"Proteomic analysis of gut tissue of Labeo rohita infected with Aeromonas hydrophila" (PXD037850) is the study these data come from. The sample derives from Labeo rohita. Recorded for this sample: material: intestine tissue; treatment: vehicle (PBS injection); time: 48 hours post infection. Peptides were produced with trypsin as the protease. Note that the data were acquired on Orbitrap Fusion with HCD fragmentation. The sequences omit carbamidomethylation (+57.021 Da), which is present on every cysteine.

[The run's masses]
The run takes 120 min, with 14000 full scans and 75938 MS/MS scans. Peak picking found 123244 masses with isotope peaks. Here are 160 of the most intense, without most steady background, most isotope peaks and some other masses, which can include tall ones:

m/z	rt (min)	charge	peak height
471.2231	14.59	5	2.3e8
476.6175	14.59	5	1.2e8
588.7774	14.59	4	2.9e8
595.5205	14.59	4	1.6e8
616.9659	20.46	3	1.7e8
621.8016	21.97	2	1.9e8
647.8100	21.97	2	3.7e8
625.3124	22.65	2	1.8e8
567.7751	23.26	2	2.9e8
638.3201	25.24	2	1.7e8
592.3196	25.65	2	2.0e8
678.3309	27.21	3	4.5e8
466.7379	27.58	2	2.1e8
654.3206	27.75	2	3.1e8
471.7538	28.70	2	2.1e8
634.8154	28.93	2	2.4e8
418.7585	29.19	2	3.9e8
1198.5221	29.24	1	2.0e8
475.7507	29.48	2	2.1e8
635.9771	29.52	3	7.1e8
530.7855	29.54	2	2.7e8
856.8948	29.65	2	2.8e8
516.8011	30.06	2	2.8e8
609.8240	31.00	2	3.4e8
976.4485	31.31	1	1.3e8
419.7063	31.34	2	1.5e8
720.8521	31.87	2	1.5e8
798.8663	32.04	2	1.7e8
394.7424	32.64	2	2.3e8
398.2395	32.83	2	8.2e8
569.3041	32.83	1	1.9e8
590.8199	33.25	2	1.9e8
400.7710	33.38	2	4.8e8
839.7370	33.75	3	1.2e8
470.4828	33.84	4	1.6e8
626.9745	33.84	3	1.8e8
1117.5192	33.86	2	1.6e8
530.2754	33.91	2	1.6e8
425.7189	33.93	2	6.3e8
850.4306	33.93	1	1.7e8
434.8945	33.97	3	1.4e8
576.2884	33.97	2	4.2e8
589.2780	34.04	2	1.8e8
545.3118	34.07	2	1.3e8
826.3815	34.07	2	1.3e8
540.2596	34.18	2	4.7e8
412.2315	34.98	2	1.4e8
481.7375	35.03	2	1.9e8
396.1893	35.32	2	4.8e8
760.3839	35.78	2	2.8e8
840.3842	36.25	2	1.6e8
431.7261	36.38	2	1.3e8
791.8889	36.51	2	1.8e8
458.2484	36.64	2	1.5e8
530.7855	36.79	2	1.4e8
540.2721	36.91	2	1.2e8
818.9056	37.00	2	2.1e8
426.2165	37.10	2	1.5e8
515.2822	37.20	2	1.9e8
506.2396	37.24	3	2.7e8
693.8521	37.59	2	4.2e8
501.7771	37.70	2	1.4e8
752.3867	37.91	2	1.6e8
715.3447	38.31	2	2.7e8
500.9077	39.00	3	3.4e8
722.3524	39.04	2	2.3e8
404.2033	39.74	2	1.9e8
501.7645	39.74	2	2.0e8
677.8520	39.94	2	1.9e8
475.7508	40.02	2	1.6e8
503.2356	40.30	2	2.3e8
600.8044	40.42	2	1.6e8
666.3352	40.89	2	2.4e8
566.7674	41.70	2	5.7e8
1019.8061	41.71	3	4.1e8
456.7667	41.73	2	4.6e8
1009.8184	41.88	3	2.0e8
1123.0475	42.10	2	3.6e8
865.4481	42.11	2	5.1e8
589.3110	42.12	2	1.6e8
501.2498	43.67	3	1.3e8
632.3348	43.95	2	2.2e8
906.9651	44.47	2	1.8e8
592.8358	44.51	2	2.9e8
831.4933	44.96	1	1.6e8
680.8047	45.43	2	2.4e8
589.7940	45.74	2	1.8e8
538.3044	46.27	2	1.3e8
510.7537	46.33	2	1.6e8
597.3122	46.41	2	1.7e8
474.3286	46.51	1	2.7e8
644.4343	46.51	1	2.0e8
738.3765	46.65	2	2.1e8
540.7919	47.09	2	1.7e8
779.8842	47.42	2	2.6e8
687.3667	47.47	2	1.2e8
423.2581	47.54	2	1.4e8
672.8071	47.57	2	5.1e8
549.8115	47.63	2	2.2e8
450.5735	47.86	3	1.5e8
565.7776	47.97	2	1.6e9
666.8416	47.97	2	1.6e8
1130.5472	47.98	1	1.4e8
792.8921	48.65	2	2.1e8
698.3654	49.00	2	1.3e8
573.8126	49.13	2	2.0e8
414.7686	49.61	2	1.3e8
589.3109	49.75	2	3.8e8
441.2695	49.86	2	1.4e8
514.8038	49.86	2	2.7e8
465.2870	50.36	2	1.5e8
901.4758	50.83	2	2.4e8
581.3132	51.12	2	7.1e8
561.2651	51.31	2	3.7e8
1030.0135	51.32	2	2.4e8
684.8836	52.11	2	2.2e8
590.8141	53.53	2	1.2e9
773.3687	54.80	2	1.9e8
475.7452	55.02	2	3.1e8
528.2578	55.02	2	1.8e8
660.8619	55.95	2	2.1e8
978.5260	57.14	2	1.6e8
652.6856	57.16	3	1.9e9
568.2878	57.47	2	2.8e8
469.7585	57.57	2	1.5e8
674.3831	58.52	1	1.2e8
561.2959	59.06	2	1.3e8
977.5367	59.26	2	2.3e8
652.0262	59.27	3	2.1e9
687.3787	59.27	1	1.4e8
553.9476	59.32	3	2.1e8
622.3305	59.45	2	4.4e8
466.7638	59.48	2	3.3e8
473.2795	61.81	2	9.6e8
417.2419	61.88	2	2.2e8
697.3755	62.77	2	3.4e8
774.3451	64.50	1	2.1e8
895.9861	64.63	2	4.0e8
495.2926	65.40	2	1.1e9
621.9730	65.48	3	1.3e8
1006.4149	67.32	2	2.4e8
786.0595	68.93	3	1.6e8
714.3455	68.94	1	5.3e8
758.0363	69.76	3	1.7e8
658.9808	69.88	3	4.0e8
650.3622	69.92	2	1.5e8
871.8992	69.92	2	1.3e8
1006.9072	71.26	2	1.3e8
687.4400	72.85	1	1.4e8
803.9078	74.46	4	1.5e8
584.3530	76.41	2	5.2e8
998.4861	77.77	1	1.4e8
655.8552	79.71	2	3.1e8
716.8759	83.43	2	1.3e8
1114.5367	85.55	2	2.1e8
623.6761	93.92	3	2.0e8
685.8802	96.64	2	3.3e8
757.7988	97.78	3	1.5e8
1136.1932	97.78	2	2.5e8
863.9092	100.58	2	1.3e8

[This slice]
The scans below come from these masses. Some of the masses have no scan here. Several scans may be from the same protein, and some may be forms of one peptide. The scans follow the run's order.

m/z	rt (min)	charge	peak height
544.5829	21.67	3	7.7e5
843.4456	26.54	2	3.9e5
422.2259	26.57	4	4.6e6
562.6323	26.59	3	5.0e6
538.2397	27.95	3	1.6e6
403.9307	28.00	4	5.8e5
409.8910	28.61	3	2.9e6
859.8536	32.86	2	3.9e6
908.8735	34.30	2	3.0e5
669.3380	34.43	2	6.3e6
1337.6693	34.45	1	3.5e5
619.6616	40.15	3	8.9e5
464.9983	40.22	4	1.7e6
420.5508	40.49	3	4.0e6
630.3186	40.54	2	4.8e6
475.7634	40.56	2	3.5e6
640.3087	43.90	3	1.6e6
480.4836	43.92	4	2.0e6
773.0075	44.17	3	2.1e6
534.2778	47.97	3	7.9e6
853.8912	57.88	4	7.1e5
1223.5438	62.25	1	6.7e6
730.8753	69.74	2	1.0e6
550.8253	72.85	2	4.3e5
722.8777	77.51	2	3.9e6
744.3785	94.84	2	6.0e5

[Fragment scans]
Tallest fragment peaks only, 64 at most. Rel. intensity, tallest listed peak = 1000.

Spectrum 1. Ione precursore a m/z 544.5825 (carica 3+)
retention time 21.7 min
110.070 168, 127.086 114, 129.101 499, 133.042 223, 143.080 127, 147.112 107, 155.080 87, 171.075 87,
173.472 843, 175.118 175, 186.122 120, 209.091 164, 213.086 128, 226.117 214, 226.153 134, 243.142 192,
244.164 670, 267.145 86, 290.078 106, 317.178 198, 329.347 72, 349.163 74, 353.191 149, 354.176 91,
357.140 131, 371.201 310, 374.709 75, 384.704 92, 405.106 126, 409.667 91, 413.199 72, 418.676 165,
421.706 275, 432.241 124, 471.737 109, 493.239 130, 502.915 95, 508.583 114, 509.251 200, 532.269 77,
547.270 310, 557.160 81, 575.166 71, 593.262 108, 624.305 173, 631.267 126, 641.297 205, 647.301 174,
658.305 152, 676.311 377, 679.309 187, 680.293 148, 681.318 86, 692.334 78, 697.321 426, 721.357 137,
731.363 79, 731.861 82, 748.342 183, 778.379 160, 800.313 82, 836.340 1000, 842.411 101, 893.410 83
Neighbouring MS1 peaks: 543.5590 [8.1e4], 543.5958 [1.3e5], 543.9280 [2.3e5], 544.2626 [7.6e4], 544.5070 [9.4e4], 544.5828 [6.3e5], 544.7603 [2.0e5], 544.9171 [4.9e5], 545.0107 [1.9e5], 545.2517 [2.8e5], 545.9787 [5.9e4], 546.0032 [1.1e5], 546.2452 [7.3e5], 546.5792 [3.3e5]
Candidate: NKQPN(+0.98)GGVCEDSTPK (95%)
Source protein: Caldesmon (H4Q32_021866, A0ABQ8MRS7)
Fragment ions: 836.34 is y7, 244.16 is y2, 129.10 is y1-H2O, 697.32 is b7, 676.31 is y6, 371.20 is b3, 547.27 is y5, 133.04 is imm. C(cam), 226.12 is b2-NH3, 243.14 is b2, 679.31 is b7-H2O, 418.68 is y7++, 778.38 is b8-H2O, 658.31 is y6-H2O, 353.19 is b3-H2O, 680.29 is b7-NH3, 226.15 is y2-H2O, 213.09 is internal PN(+0.98), 405.11 is internal CED, 631.27 is y12++, 432.24 is y4, 147.11 is y1, 290.08 is internal CE, 354.18 is b3-NH3, 409.67 is y7-H2O++, 349.16 is b7++

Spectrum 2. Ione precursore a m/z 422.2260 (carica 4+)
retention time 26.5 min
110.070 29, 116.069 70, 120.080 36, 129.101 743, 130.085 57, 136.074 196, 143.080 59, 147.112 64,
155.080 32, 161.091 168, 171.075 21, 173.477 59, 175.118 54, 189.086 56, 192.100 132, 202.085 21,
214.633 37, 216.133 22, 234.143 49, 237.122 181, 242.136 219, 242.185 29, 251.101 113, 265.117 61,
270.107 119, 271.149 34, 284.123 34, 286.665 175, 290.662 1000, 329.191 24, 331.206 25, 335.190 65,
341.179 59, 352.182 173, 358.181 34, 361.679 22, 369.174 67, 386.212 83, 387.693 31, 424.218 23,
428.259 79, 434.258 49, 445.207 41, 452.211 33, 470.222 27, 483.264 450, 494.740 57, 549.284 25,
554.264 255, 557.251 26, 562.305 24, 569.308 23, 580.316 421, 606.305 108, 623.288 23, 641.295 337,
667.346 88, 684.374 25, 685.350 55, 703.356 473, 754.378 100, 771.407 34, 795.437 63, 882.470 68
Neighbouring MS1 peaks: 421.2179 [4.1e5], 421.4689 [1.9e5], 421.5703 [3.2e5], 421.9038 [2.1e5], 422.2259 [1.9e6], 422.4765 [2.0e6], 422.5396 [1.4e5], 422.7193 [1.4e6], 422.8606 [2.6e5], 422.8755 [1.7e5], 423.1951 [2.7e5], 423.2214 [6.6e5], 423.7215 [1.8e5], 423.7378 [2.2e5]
Candidate: TSGGRPADLKPGDVTSK (99%)
Source protein: Caldesmon (H4Q32_021866, A0ABQ8MRS7)
Fragment ions: 129.10 is y1-H2O, 703.36 is y7, 352.18 is y7++, 161.09 is a2, 270.11 is internal PGD, 606.31 is y6, 667.35 is b14-H2O++, 369.17 is internal PGDV, 335.19 is y3, 147.11 is y1, 130.09 is y1-NH3, 189.09 is b2, 685.35 is y7-H2O, 234.14 is y2, 434.26 is y4, 358.18 is internal SGGR, 284.12 is internal PAD, 271.15 is internal GGR, 470.22 is internal PGDVT, 557.25 is internal PGDVTS, 549.28 is y5, 216.13 is y2-H2O, 171.08 is b2-H2O

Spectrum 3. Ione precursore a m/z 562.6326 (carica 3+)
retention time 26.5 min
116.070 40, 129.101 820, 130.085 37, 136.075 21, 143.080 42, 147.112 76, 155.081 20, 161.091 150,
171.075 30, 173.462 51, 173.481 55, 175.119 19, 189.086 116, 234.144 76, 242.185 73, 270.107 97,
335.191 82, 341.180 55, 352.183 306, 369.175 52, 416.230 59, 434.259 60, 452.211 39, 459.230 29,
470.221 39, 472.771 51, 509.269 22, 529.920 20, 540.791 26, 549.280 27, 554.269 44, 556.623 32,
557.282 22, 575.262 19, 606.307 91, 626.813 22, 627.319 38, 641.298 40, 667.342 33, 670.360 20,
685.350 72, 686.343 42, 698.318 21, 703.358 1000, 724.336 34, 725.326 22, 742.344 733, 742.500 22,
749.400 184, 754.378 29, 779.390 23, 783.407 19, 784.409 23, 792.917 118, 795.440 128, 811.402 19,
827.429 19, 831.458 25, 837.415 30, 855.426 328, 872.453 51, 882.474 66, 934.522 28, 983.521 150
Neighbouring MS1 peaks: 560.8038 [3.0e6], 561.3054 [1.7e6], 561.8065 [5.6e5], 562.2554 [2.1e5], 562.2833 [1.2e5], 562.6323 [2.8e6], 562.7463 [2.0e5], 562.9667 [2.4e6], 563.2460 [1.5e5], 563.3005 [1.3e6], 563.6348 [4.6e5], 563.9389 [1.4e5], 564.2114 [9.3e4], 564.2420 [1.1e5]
The same neutral mass as scan 2, in a different charge state and at about the same time. Recurring here: that scan's y1, y2, y3, y4, y5, y6, y7 and y7++.
Candidate: TSGGRPADLKPGDVTSK (99%)
Source protein: Caldesmon (H4Q32_021866, A0ABQ8MRS7)
Fragment ions: 703.36 is y7, 129.10 is y1-H2O, 742.34 is b8, 855.43 is b9, 352.18 is y7++, 749.40 is y15++, 983.52 is b10, 161.09 is a2, 792.92 is y16++, 189.09 is b2, 270.11 is internal PGD, 606.31 is y6, 335.19 is y3, 234.14 is y2, 147.11 is y1, 242.19 is internal LK, 685.35 is y7-H2O, 434.26 is y4, 416.23 is y8++, 369.18 is internal PGDV, 472.77 is y9++, 470.22 is internal PGDVT, 627.32 is b7, 130.09 is y1-NH3, 724.34 is b8-H2O, 667.34 is b14-H2O++, 556.62 is parent-H2O+++, 171.08 is b2-H2O, 837.42 is b9-H2O, 459.23 is b5, 549.28 is y5, 540.79 is b11++, 831.46 is y8, 784.41 is y16-NH3++, 626.81 is b13++, 155.08 is internal PG, 827.43 is a9

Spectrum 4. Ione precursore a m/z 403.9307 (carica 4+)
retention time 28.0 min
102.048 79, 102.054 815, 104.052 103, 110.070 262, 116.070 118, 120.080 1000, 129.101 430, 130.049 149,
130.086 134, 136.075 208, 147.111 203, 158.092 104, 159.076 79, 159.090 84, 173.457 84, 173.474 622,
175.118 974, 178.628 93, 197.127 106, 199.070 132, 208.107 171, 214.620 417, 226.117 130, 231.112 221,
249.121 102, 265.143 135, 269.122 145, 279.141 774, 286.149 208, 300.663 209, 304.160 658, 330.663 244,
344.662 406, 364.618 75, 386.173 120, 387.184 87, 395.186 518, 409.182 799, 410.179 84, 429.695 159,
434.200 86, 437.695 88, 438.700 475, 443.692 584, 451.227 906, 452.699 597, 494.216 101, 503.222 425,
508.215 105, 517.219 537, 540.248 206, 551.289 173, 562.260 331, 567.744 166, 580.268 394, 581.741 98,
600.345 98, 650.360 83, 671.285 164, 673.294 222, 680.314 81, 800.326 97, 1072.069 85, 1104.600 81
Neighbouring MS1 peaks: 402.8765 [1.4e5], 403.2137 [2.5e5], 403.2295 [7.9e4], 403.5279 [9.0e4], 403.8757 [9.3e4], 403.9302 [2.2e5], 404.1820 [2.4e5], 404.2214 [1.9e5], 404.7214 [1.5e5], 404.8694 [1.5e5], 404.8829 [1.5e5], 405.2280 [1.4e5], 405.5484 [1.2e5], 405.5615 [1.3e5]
Candidate: RRDEMESEEFER (99%)
Source protein: Caldesmon (H4Q32_021866, A0ABQ8MRS7)
Fragment ions: 120.08 is imm. F, 175.12 is y1, 451.23 is y3, 102.05 is imm. E, 409.18 is b6++, 279.14 is b4++, 304.16 is y2, 452.70 is b7++, 443.69 is b7-H2O++, 517.22 is b8++, 214.62 is b3++, 344.66 is b5++, 580.27 is y4, 562.26 is y4-H2O, 286.15 is y2-H2O, 540.25 is b4-NH3, 671.29 is b5-NH3, 226.12 is y3++, 508.22 is b8-H2O++, 158.09 is y1-NH3, 104.05 is imm. M, 581.74 is b9++, 800.33 is b6-NH3, 434.20 is y3-NH3

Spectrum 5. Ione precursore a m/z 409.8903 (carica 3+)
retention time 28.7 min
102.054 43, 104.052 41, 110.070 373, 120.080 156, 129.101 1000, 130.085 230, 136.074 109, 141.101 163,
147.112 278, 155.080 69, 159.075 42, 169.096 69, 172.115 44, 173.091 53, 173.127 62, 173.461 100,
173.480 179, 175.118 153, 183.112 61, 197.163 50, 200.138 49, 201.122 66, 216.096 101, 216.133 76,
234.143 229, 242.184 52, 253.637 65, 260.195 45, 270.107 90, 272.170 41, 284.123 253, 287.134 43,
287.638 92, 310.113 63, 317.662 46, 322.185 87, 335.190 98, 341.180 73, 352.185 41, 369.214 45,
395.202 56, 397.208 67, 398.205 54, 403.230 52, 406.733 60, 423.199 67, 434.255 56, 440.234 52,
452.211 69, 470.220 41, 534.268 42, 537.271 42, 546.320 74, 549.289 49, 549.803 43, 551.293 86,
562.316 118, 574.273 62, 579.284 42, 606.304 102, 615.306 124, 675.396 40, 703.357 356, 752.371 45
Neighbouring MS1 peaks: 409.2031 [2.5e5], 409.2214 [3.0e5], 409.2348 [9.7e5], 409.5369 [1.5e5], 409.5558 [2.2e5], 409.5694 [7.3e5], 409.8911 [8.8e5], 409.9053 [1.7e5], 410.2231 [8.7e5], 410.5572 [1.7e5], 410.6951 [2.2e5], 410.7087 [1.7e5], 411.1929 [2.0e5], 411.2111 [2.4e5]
Relative to scan 2, this peptide measures about 458.23 Da lighter. Recurring here: scan 2's y1, y2, y3, y4, y5, y6, y7 and y7++.
Candidate: PADLKPGDVTSK (99%)
Source protein: Caldesmon (H4Q32_021866, A0ABQ8MRS7)
Fragment ions: 129.10 is y1-H2O, 703.36 is y7, 147.11 is y1, 284.12 is b3, 130.09 is y1-NH3, 234.14 is y2, 141.10 is a2, 606.30 is y6, 335.19 is y3, 270.11 is internal PGD, 216.13 is y2-H2O, 169.10 is b2, 397.21 is b4, 434.26 is y4, 549.29 is y5, 352.19 is y7++, 470.22 is internal PGDVT

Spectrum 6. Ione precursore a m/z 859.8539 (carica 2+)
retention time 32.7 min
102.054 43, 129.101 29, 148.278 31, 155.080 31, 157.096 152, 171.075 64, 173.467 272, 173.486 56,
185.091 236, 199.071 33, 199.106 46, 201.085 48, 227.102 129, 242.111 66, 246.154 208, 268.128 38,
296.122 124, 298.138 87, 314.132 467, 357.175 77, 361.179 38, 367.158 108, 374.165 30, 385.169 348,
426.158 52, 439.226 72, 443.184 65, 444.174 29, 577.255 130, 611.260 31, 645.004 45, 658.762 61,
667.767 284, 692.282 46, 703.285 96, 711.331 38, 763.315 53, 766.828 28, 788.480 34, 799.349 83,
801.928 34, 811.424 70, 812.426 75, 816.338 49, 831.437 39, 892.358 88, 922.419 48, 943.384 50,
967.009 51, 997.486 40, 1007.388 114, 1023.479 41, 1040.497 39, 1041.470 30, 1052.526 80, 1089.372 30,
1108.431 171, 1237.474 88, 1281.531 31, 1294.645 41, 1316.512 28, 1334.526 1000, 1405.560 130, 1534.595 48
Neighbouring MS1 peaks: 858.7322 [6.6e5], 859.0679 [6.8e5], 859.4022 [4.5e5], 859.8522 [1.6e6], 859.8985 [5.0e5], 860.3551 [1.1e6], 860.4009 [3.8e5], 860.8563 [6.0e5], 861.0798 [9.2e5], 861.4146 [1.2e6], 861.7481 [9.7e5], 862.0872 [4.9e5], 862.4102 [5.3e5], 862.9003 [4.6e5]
Candidate: SPEAPETDEADSEDAR (99%)
Source protein: Caldesmon (H4Q32_021866, A0ABQ8MRS7)
Fragment ions: 1334.53 is y12, 314.13 is b3, 385.17 is b4, 667.77 is y12++, 185.09 is b2, 246.15 is y2, 1108.43 is y10, 157.10 is a2, 1405.56 is y13, 577.26 is y5, 227.10 is internal PE, 296.12 is b3-H2O, 1007.39 is y9, 367.16 is b4-H2O, 703.29 is y13++, 1237.47 is y11, 892.36 is y8, 298.14 is internal PEA, 357.18 is a4, 658.76 is y12-H2O++, 763.32 is y7, 816.34 is y15++, 201.09 is internal EA, 1534.60 is y14, 199.11 is internal PE-CO, 692.28 is y6, 102.05 is imm. E, 361.18 is y3, 611.26 is b6, 1316.51 is y12-H2O

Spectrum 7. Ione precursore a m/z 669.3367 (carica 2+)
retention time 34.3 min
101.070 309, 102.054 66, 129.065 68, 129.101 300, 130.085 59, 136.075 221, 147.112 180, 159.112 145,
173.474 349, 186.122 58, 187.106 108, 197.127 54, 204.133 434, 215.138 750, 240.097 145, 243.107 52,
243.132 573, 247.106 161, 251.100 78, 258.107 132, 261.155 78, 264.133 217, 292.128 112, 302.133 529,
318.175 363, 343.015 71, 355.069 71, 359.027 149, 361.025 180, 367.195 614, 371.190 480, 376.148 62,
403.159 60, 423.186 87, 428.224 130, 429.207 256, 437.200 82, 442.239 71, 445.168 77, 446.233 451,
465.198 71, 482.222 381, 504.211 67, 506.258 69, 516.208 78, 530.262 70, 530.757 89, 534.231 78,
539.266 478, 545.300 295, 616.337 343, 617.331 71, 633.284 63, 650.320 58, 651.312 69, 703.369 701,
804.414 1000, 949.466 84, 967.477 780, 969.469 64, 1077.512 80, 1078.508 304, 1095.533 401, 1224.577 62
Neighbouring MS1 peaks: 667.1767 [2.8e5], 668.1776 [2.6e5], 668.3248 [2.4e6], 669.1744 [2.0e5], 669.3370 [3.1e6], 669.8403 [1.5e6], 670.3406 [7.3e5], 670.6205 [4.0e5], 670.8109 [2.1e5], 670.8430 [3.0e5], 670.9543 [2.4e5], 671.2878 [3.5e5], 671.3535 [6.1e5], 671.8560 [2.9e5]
Candidate: LEQYTSAVQGNK (99%)
Source protein: Caldesmon (H4Q32_021866, A0ABQ8MRS7)
Fragment ions: 804.41 is y8, 967.48 is y9, 215.14 is a2, 703.37 is y7, 243.13 is b2, 371.19 is b3, 539.27 is y10-H2O++, 446.23 is y4, 1095.53 is y10, 318.18 is y3, 616.34 is y6, 101.07 is imm. Q, 1078.51 is y10-NH3, 129.10 is y1-H2O, 545.30 is y5, 429.21 is y4-NH3, 136.08 is imm. Y, 264.13 is internal QY-CO, 147.11 is y1, 240.10 is internal EQ-H2O, 258.11 is internal EQ, 428.22 is y4-H2O, 292.13 is internal QY, 423.19 is internal YTSA, 949.47 is y9-H2O, 1077.51 is b10, 261.16 is y2, 102.05 is imm. E, 1224.58 is y11, 130.09 is y1-NH3

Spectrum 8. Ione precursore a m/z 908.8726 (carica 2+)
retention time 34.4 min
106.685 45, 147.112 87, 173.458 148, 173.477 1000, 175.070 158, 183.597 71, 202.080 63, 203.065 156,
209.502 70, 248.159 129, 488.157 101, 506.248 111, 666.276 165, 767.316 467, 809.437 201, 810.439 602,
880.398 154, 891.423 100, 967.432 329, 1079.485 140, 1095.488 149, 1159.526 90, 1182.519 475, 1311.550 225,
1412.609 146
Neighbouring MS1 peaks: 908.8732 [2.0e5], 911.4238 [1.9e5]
Candidate: SDDSTESQSITCEETK (99%)
Source protein: Membrane cofactor-like isoform X1 (ROHU_020367, A0A498N5G2)
Fragment ions: 1182.52 is y10, 767.32 is y6, 967.43 is y8, 666.28 is y5, 175.07 is a2, 203.07 is b2, 880.40 is y7, 1095.49 is y9, 1412.61 is y12, 248.16 is y2, 488.16 is b5-H2O, 147.11 is y1

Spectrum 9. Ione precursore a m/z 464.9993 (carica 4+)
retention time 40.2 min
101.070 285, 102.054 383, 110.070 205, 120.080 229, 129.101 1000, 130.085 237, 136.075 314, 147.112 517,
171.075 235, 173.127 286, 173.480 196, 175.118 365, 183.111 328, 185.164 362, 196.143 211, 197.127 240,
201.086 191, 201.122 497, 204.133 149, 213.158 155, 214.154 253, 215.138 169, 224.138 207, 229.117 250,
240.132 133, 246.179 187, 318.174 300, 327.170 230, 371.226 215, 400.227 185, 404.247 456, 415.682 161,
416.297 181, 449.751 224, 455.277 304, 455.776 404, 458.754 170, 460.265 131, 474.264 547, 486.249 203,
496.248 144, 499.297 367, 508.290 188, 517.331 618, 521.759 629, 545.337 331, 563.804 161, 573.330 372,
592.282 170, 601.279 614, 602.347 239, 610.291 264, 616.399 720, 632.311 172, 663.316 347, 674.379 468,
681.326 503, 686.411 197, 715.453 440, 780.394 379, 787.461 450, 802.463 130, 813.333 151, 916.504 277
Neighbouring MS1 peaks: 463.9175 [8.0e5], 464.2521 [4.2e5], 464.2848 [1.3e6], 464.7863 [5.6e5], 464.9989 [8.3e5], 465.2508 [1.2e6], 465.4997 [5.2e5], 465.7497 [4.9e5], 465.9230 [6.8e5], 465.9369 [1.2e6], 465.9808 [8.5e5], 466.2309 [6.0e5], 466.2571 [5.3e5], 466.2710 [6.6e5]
Candidate: QKQQEAEVELEELKR (99%)
Source protein: Caldesmon (H4Q32_021866, A0ABQ8MRS7)
Fragment ions: 674.38 is y5, 787.46 is y6, 102.05 is imm. E, 175.12 is y1, 545.34 is y4, 101.07 is a1, 916.50 is y7, 120.08 is b2-H2O++, 449.75 is y7-H2O++, 371.23 is internal ELK, 508.29 is y8++, 416.30 is y3, 458.75 is y7++, 563.80 is y9-H2O++, 496.25 is b4-NH3, 240.13 is b2-NH3
Further peaks fit a co-eluting peptide: LSHANSAVVLSAVK/3 at m/z 465.94, with 147.11 is y1, 201.12 is b2, 246.18 is y2, 404.25 is y4, 517.33 is y5, 610.29 is b6, 616.40 is y6, 681.33 is b7, 780.39 is b8

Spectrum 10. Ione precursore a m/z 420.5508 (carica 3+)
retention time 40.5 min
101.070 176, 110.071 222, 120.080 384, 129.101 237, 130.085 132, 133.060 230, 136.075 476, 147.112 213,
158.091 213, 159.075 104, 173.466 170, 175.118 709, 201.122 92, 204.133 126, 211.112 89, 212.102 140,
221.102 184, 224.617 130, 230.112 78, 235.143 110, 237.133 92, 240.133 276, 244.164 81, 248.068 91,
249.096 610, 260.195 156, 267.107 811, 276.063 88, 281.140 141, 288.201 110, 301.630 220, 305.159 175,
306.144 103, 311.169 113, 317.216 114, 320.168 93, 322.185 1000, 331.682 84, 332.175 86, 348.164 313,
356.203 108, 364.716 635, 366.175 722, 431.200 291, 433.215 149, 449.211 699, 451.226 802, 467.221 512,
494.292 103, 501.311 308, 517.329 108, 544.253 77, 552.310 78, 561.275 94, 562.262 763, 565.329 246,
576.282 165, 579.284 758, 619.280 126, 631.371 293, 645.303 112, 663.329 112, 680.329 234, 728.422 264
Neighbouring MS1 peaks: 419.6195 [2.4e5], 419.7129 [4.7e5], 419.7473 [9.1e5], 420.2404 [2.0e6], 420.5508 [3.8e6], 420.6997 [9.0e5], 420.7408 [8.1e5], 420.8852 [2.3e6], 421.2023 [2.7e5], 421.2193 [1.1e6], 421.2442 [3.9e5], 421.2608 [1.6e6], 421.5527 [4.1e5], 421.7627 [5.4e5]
Candidate: EHVTLTQEFR (99%)
Source protein: Membrane cofactor-like isoform X1 (ROHU_020367, A0A498N5G2)
Fragment ions: 322.19 is y2, 267.11 is b2, 451.23 is y3, 562.26 is y4-NH3, 579.28 is y4, 366.18 is b3, 175.12 is y1, 449.21 is b4-H2O, 249.10 is b2-H2O, 467.22 is b4, 120.08 is imm. F, 348.16 is b3-H2O, 680.33 is y5, 110.07 is imm. H, 158.09 is y1-NH3, 101.07 is imm. Q, 305.16 is y2-NH3, 433.22 is y3-H2O, 281.14 is y4-H2O++, 212.10 is internal TQ-H2O, 561.28 is y4-H2O, 237.13 is internal HV, 201.12 is internal VT, 332.18 is b6-H2O++, 230.11 is internal TQ

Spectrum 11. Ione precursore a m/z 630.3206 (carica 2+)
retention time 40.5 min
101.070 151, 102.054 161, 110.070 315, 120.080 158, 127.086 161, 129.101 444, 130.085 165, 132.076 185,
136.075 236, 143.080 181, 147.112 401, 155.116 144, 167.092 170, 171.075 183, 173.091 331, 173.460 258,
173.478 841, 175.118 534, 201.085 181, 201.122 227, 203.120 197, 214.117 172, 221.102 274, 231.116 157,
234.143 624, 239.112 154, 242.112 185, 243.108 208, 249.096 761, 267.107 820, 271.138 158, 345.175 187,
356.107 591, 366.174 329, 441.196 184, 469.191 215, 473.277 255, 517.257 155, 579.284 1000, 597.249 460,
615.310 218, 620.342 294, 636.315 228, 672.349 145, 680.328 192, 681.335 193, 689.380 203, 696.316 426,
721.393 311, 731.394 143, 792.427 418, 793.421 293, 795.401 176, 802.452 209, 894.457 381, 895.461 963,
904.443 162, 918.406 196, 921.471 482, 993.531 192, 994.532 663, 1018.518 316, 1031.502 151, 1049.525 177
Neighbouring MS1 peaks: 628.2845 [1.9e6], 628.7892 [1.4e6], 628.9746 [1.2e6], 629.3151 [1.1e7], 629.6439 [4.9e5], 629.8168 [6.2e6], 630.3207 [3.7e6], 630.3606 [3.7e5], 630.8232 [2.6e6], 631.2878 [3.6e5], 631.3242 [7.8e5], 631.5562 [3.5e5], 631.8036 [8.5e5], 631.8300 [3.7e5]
The same neutral mass as scan 10, at another charge and at about the same time. Shared peaks include scan 10's b2, b3, y1, y4 and y5.
Candidate: EHVTLTQEFR (99%)
Source protein: Membrane cofactor-like isoform X1 (ROHU_020367, A0A498N5G2)
Fragment ions: 579.28 is y4, 267.11 is b2, 249.10 is b2-H2O, 175.12 is y1, 894.46 is y7, 366.17 is b3, 110.07 is imm. H, 793.42 is y6, 993.53 is y8, 680.33 is y5, 102.05 is a1, 120.08 is imm. F, 239.11 is a2, 101.07 is imm. Q

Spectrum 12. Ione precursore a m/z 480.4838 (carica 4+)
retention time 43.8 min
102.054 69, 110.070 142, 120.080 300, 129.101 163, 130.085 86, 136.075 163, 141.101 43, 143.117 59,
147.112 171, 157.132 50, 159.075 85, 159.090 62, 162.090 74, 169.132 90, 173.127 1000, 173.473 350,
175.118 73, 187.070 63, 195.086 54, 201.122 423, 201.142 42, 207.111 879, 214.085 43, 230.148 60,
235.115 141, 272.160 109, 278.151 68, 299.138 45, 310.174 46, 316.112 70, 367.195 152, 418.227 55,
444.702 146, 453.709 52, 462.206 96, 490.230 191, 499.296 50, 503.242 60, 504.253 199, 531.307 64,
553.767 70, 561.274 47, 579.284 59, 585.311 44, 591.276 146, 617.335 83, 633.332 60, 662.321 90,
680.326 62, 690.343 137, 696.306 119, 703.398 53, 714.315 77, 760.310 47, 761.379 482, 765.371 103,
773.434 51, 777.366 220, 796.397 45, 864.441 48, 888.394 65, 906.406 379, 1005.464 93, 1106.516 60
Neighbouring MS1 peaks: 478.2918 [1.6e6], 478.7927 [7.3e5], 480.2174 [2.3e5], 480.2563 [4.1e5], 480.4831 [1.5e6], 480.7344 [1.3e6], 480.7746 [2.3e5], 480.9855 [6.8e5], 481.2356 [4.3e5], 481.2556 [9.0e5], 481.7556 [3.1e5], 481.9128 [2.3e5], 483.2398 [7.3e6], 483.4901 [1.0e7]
Candidate: SFPHGSTVTVECIHGYK (99%)
Source protein: Membrane cofactor-like isoform X1 (ROHU_020367, A0A498N5G2)
Fragment ions: 207.11 is a2, 906.41 is y7, 120.08 is imm. F, 777.37 is y6, 504.25 is y4, 147.11 is y1, 136.08 is imm. Y, 129.10 is y1-H2O, 367.20 is y3, 444.70 is y7-H2O++, 110.07 is imm. H, 235.12 is b4++, 696.31 is b7-H2O, 1005.46 is y8, 130.09 is y1-NH3, 617.34 is y5, 714.32 is b7, 553.77 is y9++, 102.05 is imm. E, 888.39 is y7-H2O, 1106.52 is y9, 503.24 is y8++, 579.28 is internal PHGSTV, 195.09 is internal HG, 453.71 is y7++, 310.17 is y2
Further peaks fit a co-eluting peptide: SLAVTPDMK/2 at m/z 481.25, with 201.12 is b2, 272.16 is b3, 278.15 is y2, 490.23 is y4, 591.28 is y5, 690.34 is y6, 761.38 is y7

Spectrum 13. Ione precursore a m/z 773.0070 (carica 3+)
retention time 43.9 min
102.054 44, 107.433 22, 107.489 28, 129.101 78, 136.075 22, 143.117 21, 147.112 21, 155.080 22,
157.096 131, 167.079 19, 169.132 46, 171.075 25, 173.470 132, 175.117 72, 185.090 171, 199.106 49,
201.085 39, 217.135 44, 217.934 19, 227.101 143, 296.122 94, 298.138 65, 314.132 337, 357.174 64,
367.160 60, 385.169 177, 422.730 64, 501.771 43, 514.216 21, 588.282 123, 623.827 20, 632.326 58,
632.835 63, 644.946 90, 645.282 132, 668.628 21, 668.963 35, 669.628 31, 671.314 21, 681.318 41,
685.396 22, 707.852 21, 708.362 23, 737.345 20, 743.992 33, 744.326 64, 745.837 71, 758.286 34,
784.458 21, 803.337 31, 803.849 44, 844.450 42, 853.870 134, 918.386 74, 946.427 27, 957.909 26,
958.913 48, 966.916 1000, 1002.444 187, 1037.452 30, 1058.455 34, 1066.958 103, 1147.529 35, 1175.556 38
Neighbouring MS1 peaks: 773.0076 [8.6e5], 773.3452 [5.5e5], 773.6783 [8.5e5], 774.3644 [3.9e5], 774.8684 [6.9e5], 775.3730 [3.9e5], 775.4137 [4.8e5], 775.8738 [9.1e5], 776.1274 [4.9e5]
Against scan 6, this peptide measures about 598.31 Da heavier. The peaks in common include that scan's b2, b3 and b4. Moved by the same mass, divided by the ion's charge: that scan's y2 to 844.45 (y7 here), y5 to 1175.56 (y10 here), y12++ to 966.92 (y17++ here), y13++ to 1002.44 (y18++ here).
Candidate: SPEAPETDEADSEDARLEAER (99%)
Source protein: Caldesmon (H4Q32_021866, A0ABQ8MRS7)
Fragment ions: 966.92 is y17++, 314.13 is b3, 1002.44 is y18++, 385.17 is b4, 185.09 is b2, 227.10 is internal PE, 853.87 is y15++, 157.10 is a2, 588.28 is y10++, 1066.96 is y19++, 296.12 is b3-H2O, 918.39 is y16++, 175.12 is y1, 745.84 is y13++, 298.14 is internal PEA, 744.33 is y20+++ iso1, 357.17 is a4, 422.73 is y7++, 367.16 is b4-H2O, 199.11 is internal PE-CO, 102.05 is imm. E, 844.45 is y7, 681.32 is y12++, 201.09 is internal EA, 1175.56 is y10, 668.96 is y18+++ iso1, 1058.46 is y19-NH3++, 743.99 is y20+++, 803.34 is y14++, 957.91 is y17-H2O++, 668.63 is y18+++, 167.08 is b2-H2O

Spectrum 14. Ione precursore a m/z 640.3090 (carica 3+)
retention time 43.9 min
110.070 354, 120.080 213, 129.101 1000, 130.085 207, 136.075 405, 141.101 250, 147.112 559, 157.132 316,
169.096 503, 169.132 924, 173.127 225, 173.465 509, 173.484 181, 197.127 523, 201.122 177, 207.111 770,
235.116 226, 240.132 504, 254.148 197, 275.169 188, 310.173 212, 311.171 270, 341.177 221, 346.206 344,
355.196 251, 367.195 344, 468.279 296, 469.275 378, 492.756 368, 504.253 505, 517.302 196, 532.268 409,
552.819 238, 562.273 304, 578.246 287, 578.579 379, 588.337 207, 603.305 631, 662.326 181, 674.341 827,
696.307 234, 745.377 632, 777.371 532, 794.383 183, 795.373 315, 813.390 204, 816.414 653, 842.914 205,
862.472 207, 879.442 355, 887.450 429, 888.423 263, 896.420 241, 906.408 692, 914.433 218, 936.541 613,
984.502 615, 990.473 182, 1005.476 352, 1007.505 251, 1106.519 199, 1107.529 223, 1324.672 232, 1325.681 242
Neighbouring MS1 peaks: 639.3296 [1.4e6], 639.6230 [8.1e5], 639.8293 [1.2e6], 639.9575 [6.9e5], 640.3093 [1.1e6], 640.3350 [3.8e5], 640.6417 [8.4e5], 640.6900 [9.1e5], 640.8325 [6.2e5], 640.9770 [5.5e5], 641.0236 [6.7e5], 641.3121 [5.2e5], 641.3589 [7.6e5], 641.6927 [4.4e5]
Same neutral mass as scan 12, in a different charge state and at about the same time. Shared peaks include scan 12's y1, y2, y3, y4, y6, y7, y8 and y9.
Candidate: SFPHGSTVTVECIHGYK (99%)
Source protein: Membrane cofactor-like isoform X1 (ROHU_020367, A0A498N5G2)
Fragment ions: 129.10 is y1-H2O, 207.11 is a2, 906.41 is y7, 603.31 is y10++, 147.11 is y1, 777.37 is y6, 504.25 is y4, 136.08 is imm. Y, 110.07 is imm. H, 1005.48 is y8, 367.20 is y3, 795.37 is b8-H2O, 562.27 is y15+++, 896.42 is b9-H2O, 696.31 is b7-H2O, 235.12 is b4++, 1107.53 is y9 iso1, 914.43 is b9, 120.08 is imm. F, 310.17 is y2, 130.09 is y1-NH3, 842.91 is y15++, 813.39 is b8, 1106.52 is y9, 794.38 is y14++

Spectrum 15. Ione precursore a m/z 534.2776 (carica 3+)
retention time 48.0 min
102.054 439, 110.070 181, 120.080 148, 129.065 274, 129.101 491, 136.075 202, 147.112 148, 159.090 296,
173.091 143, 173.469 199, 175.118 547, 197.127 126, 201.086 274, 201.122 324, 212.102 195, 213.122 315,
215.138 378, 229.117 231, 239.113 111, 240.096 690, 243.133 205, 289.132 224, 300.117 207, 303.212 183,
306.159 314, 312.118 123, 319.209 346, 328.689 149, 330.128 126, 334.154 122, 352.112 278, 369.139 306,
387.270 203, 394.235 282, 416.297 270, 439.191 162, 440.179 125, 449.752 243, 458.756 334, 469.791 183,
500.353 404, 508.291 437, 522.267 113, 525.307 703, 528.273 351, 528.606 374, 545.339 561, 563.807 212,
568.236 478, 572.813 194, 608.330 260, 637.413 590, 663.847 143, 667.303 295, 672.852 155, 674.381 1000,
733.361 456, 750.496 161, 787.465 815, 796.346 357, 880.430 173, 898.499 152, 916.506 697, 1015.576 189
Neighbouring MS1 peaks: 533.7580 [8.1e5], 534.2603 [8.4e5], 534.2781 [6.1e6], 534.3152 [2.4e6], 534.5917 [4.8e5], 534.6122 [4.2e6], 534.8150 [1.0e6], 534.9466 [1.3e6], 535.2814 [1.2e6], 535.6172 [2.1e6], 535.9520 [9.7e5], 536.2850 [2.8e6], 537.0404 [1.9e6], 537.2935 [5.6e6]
Relative to scan 9, this peptide measures about 256.16 Da lighter. Recurring here: scan 9's y1, y3, y4, y5, y6, y7, y7++ and y8++.
Candidate: QQEAEVELEELKR (99%)
Source protein: Caldesmon (H4Q32_021866, A0ABQ8MRS7)
Fragment ions: 674.38 is y5, 787.47 is y6, 916.51 is y7, 240.10 is b2-NH3, 545.34 is y4, 175.12 is y1, 568.24 is b5-H2O, 102.05 is imm. E, 508.29 is y8++, 215.14 is internal EL-CO, 528.61 is parent-H2O+++ iso1, 796.35 is b7-H2O, 528.27 is parent-H2O+++, 458.76 is y7++, 201.12 is internal EV-CO, 369.14 is b3-NH3, 667.30 is b6-H2O, 394.24 is y6++, 201.09 is internal EA, 416.30 is y3, 608.33 is y10++, 449.75 is y7-H2O++, 229.12 is internal EV, 563.81 is y9-H2O++, 243.13 is internal EL, 572.81 is y9++, 1015.58 is y8, 303.21 is y2, 439.19 is b4-H2O, 672.85 is y11++, 898.50 is y7-H2O, 328.69 is y5-H2O++, 663.85 is y11-H2O++, 173.09 is internal EA-CO, 330.13 is internal EAE, 440.18 is b4-NH3, 312.12 is internal EAE-H2O, 239.11 is b2-H2O

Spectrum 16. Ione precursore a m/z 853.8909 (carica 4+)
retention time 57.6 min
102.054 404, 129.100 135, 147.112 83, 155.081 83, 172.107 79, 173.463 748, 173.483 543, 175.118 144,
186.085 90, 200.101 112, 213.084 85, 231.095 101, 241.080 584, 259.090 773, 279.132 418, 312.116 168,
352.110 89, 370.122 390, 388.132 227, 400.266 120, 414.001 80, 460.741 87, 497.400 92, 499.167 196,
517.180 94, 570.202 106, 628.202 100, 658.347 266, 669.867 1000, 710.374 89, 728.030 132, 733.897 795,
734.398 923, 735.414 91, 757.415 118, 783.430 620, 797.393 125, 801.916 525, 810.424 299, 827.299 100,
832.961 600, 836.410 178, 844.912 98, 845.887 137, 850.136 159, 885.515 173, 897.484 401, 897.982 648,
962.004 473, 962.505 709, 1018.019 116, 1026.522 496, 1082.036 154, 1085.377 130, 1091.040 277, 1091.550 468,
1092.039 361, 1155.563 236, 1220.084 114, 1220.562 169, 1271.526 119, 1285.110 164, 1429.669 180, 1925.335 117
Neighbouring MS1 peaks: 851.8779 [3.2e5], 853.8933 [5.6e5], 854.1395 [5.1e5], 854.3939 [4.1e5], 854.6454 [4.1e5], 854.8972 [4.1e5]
Candidate: QAEEEEEEEEEEEEVVPREEVVVEEKPR (99%)
Source protein: Caldesmon (H4Q32_021866, A0ABQ8MRS7)
Fragment ions: 734.40 is y12++ iso1, 733.90 is y12++, 962.51 is y16++ iso1, 897.98 is y15++ iso1, 783.43 is y13++, 832.96 is y14++, 1026.52 is y17++, 962.00 is y16++, 1091.55 is y18++ iso1, 102.05 is imm. E, 897.48 is y15++, 370.12 is internal EEE-H2O, 1091.04 is y18++, 658.35 is y5, 1155.56 is y19++, 388.13 is internal EEE, 312.12 is b3-NH3, 1082.04 is y18-H2O++, 175.12 is y1, 1085.38 is b9-H2O, 400.27 is y3, 757.42 is y6, 1018.02 is y17-NH3++, 1220.08 is y20++, 200.10 is b2, 570.20 is b5-NH3, 827.30 is b7-H2O, 710.37 is internal PREEVV, 172.11 is a2

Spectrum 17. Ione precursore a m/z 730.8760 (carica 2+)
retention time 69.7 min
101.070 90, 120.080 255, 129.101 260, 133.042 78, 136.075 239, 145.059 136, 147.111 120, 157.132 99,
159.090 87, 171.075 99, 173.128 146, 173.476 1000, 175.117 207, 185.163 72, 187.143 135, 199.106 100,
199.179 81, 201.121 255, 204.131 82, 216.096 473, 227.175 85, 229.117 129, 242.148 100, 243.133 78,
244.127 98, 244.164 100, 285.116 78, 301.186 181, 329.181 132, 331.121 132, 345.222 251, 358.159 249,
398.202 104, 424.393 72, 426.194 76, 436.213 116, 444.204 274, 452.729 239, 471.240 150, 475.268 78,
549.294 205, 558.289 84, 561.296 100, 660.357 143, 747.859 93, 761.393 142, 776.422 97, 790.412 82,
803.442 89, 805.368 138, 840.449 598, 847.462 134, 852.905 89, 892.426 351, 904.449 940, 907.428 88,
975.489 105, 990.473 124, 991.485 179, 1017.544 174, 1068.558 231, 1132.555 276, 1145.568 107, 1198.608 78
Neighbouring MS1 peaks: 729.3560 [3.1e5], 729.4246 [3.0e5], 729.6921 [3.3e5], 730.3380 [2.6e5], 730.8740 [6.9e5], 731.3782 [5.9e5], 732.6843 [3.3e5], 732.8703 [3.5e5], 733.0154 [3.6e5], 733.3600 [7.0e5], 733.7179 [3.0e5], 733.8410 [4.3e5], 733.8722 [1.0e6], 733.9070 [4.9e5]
Candidate: SGAIDLPM(+15.99)VTDGIR (99%)
Source protein: Caldesmon (H4Q32_021866, A0ABQ8MRS7)
Fragment ions: 904.45 is y8, 840.45 is y8-CH4SO, 216.10 is b3, 1132.56 is y10, 444.20 is b5, 345.22 is y3, 452.73 is y8++, 1068.56 is y10-CH4SO, 175.12 is y1, 301.19 is a4, 1017.54 is y9, 660.36 is y6, 145.06 is b2, 329.18 is b4, 561.30 is y5, 242.15 is internal GAI, 426.19 is b5-H2O
Further peaks fit a co-eluting peptide: DIELVMSQANVSR/2 at m/z 731.37, with 229.12 is b2, 358.16 is b3, 471.24 is b4, 892.43 is y8, 991.49 is y9

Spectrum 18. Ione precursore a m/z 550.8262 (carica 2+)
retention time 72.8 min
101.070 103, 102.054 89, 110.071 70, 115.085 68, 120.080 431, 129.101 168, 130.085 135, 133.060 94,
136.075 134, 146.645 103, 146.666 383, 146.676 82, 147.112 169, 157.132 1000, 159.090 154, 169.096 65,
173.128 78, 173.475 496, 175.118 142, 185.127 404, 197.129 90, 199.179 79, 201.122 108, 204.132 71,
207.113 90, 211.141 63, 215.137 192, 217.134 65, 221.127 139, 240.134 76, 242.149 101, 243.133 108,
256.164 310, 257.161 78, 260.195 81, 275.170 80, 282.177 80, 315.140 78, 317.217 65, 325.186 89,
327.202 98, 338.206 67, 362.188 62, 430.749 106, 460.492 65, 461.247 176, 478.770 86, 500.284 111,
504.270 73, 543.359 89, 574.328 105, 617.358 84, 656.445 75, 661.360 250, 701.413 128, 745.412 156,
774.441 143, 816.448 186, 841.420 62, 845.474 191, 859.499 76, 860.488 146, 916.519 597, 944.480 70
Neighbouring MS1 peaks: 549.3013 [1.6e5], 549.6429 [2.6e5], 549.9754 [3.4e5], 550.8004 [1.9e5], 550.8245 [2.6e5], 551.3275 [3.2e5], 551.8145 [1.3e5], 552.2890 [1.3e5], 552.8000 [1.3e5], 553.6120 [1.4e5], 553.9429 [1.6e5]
Candidate: AIAALSLWQK (99%)
Source protein: TraB domain-containing (ROHU_030368, A0A498LS70)
Fragment ions: 157.13 is a2, 916.52 is y8, 185.13 is b2, 256.16 is b3, 661.36 is y5, 845.47 is y7, 461.25 is y3, 147.11 is y1, 129.10 is y1-H2O, 159.09 is imm. W, 774.44 is y6, 130.09 is y1-NH3, 500.28 is internal LSLW, 574.33 is y4, 101.07 is imm. Q, 327.20 is b4, 275.17 is y2, 257.16 is y2-H2O

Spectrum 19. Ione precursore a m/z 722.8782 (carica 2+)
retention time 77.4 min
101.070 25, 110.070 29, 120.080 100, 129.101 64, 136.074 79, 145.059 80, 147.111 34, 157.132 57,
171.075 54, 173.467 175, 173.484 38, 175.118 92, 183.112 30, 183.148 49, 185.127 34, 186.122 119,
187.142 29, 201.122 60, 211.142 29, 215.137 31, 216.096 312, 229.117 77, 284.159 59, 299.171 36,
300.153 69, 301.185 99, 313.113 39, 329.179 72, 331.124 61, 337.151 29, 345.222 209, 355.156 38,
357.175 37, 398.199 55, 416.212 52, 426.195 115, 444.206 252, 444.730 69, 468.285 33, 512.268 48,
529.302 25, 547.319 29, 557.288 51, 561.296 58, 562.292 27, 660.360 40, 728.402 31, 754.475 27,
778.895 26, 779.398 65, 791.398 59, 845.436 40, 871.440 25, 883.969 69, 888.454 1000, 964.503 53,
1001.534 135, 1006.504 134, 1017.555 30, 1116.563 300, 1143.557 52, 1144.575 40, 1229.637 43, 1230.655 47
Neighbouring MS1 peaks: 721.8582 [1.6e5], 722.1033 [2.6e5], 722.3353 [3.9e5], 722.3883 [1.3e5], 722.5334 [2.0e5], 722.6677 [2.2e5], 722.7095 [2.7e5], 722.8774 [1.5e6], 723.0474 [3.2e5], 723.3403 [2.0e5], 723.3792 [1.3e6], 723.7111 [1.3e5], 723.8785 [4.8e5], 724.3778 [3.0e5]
Compared with scan 17, this peptide measures about 16.00 Da lighter. The peaks in common include that scan's b2, b3, b4, b5, y1, y3, y5 and y6. Shifted by that mass, divided by the ion's charge: scan 17's y8 to 888.45, y8++ to 444.73, y9 to 1001.53, y10 to 1116.56.
Candidate: SGAIDLPMVTDGIR (99%)
Source protein: Caldesmon (H4Q32_021866, A0ABQ8MRS7)
Fragment ions: 888.45 is y8, 216.10 is b3, 1116.56 is y10, 444.21 is b5, 345.22 is y3, 1001.53 is y9, 426.20 is b5-H2O, 301.19 is a4, 175.12 is y1, 145.06 is b2, 229.12 is internal ID, 329.18 is b4, 300.15 is internal AID, 444.73 is y8++, 201.12 is internal VT, 791.40 is y7, 561.30 is y5, 157.13 is internal AI-CO, 416.21 is a5, 557.29 is b6, 183.15 is internal LP-CO, 1229.64 is y11, 660.36 is y6, 357.18 is internal GAID, 185.13 is internal AI, 183.11 is internal VT-H2O, 211.14 is internal LP

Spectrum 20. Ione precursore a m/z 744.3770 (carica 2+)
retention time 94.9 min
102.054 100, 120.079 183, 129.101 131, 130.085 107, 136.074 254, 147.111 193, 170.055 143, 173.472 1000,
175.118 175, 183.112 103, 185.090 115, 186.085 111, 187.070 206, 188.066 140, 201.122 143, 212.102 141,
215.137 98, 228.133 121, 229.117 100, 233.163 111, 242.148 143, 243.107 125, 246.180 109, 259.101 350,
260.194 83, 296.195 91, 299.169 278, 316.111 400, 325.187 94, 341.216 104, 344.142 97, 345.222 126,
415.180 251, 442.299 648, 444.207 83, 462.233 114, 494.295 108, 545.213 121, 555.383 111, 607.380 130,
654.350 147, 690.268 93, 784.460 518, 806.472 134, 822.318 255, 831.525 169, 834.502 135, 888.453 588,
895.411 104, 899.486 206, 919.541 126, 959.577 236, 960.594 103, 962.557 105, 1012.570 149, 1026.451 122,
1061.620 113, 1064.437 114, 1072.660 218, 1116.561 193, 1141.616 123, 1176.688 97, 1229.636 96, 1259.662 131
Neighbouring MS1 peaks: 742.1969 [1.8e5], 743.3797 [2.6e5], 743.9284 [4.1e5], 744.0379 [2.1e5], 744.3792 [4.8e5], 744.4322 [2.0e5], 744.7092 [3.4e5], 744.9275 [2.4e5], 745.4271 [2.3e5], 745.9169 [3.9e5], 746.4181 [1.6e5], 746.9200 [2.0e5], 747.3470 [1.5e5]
Candidate: (+43.01)-SGAIDLPMVTDGIR (35%)
Source protein: Caldesmon (H4Q32_021866, A0ABQ8MRS7), if the peptide is right
Fragment ions: 888.45 is y8, 259.10 is b3, 1116.56 is y10, 175.12 is y1, 170.06 is b2-H2O, 188.07 is b2, 345.22 is y3, 1229.64 is y11

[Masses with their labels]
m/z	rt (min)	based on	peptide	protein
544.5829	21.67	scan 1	NKQPN(+0.98)GGVCEDSTPK	Caldesmon (A0ABQ8MRS7)
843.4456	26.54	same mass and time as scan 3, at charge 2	TSGGRPADLKPGDVTSK	Caldesmon (A0ABQ8MRS7)
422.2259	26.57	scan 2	TSGGRPADLKPGDVTSK	Caldesmon (A0ABQ8MRS7)
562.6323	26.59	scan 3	TSGGRPADLKPGDVTSK	Caldesmon (A0ABQ8MRS7)
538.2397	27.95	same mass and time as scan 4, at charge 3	RRDEMESEEFER	Caldesmon (A0ABQ8MRS7)
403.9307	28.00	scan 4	RRDEMESEEFER	Caldesmon (A0ABQ8MRS7)
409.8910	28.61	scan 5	PADLKPGDVTSK	Caldesmon (A0ABQ8MRS7)
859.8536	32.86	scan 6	SPEAPETDEADSEDAR	Caldesmon (A0ABQ8MRS7)
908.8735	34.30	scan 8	SDDSTESQSITCEETK	Membrane cofactor-like isoform X1 (A0A498N5G2)
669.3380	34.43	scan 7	LEQYTSAVQGNK	Caldesmon (A0ABQ8MRS7)
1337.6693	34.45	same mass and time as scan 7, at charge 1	LEQYTSAVQGNK	Caldesmon (A0ABQ8MRS7)
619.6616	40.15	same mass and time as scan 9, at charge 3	QKQQEAEVELEELKR	Caldesmon (A0ABQ8MRS7)
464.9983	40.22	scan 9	QKQQEAEVELEELKR	Caldesmon (A0ABQ8MRS7)
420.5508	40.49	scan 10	EHVTLTQEFR	Membrane cofactor-like isoform X1 (A0A498N5G2)
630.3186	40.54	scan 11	EHVTLTQEFR	Membrane cofactor-like isoform X1 (A0A498N5G2)
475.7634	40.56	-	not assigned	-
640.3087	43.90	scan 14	SFPHGSTVTVECIHGYK	Membrane cofactor-like isoform X1 (A0A498N5G2)
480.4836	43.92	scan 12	SFPHGSTVTVECIHGYK	Membrane cofactor-like isoform X1 (A0A498N5G2)
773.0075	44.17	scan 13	SPEAPETDEADSEDARLEAER	Caldesmon (A0ABQ8MRS7)
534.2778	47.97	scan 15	QQEAEVELEELKR	Caldesmon (A0ABQ8MRS7)
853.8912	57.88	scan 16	QAEEEEEEEEEEEEVVPREEVVVEEKPR	Caldesmon (A0ABQ8MRS7)
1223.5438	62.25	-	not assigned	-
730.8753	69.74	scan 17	SGAIDLPM(+15.99)VTDGIR	Caldesmon (A0ABQ8MRS7)
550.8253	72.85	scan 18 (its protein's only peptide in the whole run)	AIAALSLWQK	TraB domain-containing (A0A498LS70) (rests on one peptide)
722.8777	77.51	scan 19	SGAIDLPMVTDGIR	Caldesmon (A0ABQ8MRS7)
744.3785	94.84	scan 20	(+43.01)-SGAIDLPMVTDGIR (only a guess)	Caldesmon (A0ABQ8MRS7), if the peptide is right

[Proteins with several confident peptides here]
- Scans 1, 2, 3, 4, 5, 6, 7, 9, 13, 15, 16, 17 and 19: 11 peptides of Caldesmon (H4Q32_021866, A0ABQ8MRS7). These scans cover residues 161-188, 295-309, 324-344, 352-363, 366-380, 487-498, 505-518 and 567-583 of its 938 residues. Scan 20 may belong here too.
- Scans 8, 10, 11, 12 and 14: 3 peptides of Membrane cofactor-like isoform X1 (ROHU_020367, A0A498N5G2). These scans cover residues 238-247 and 251-283 of its 327 residues.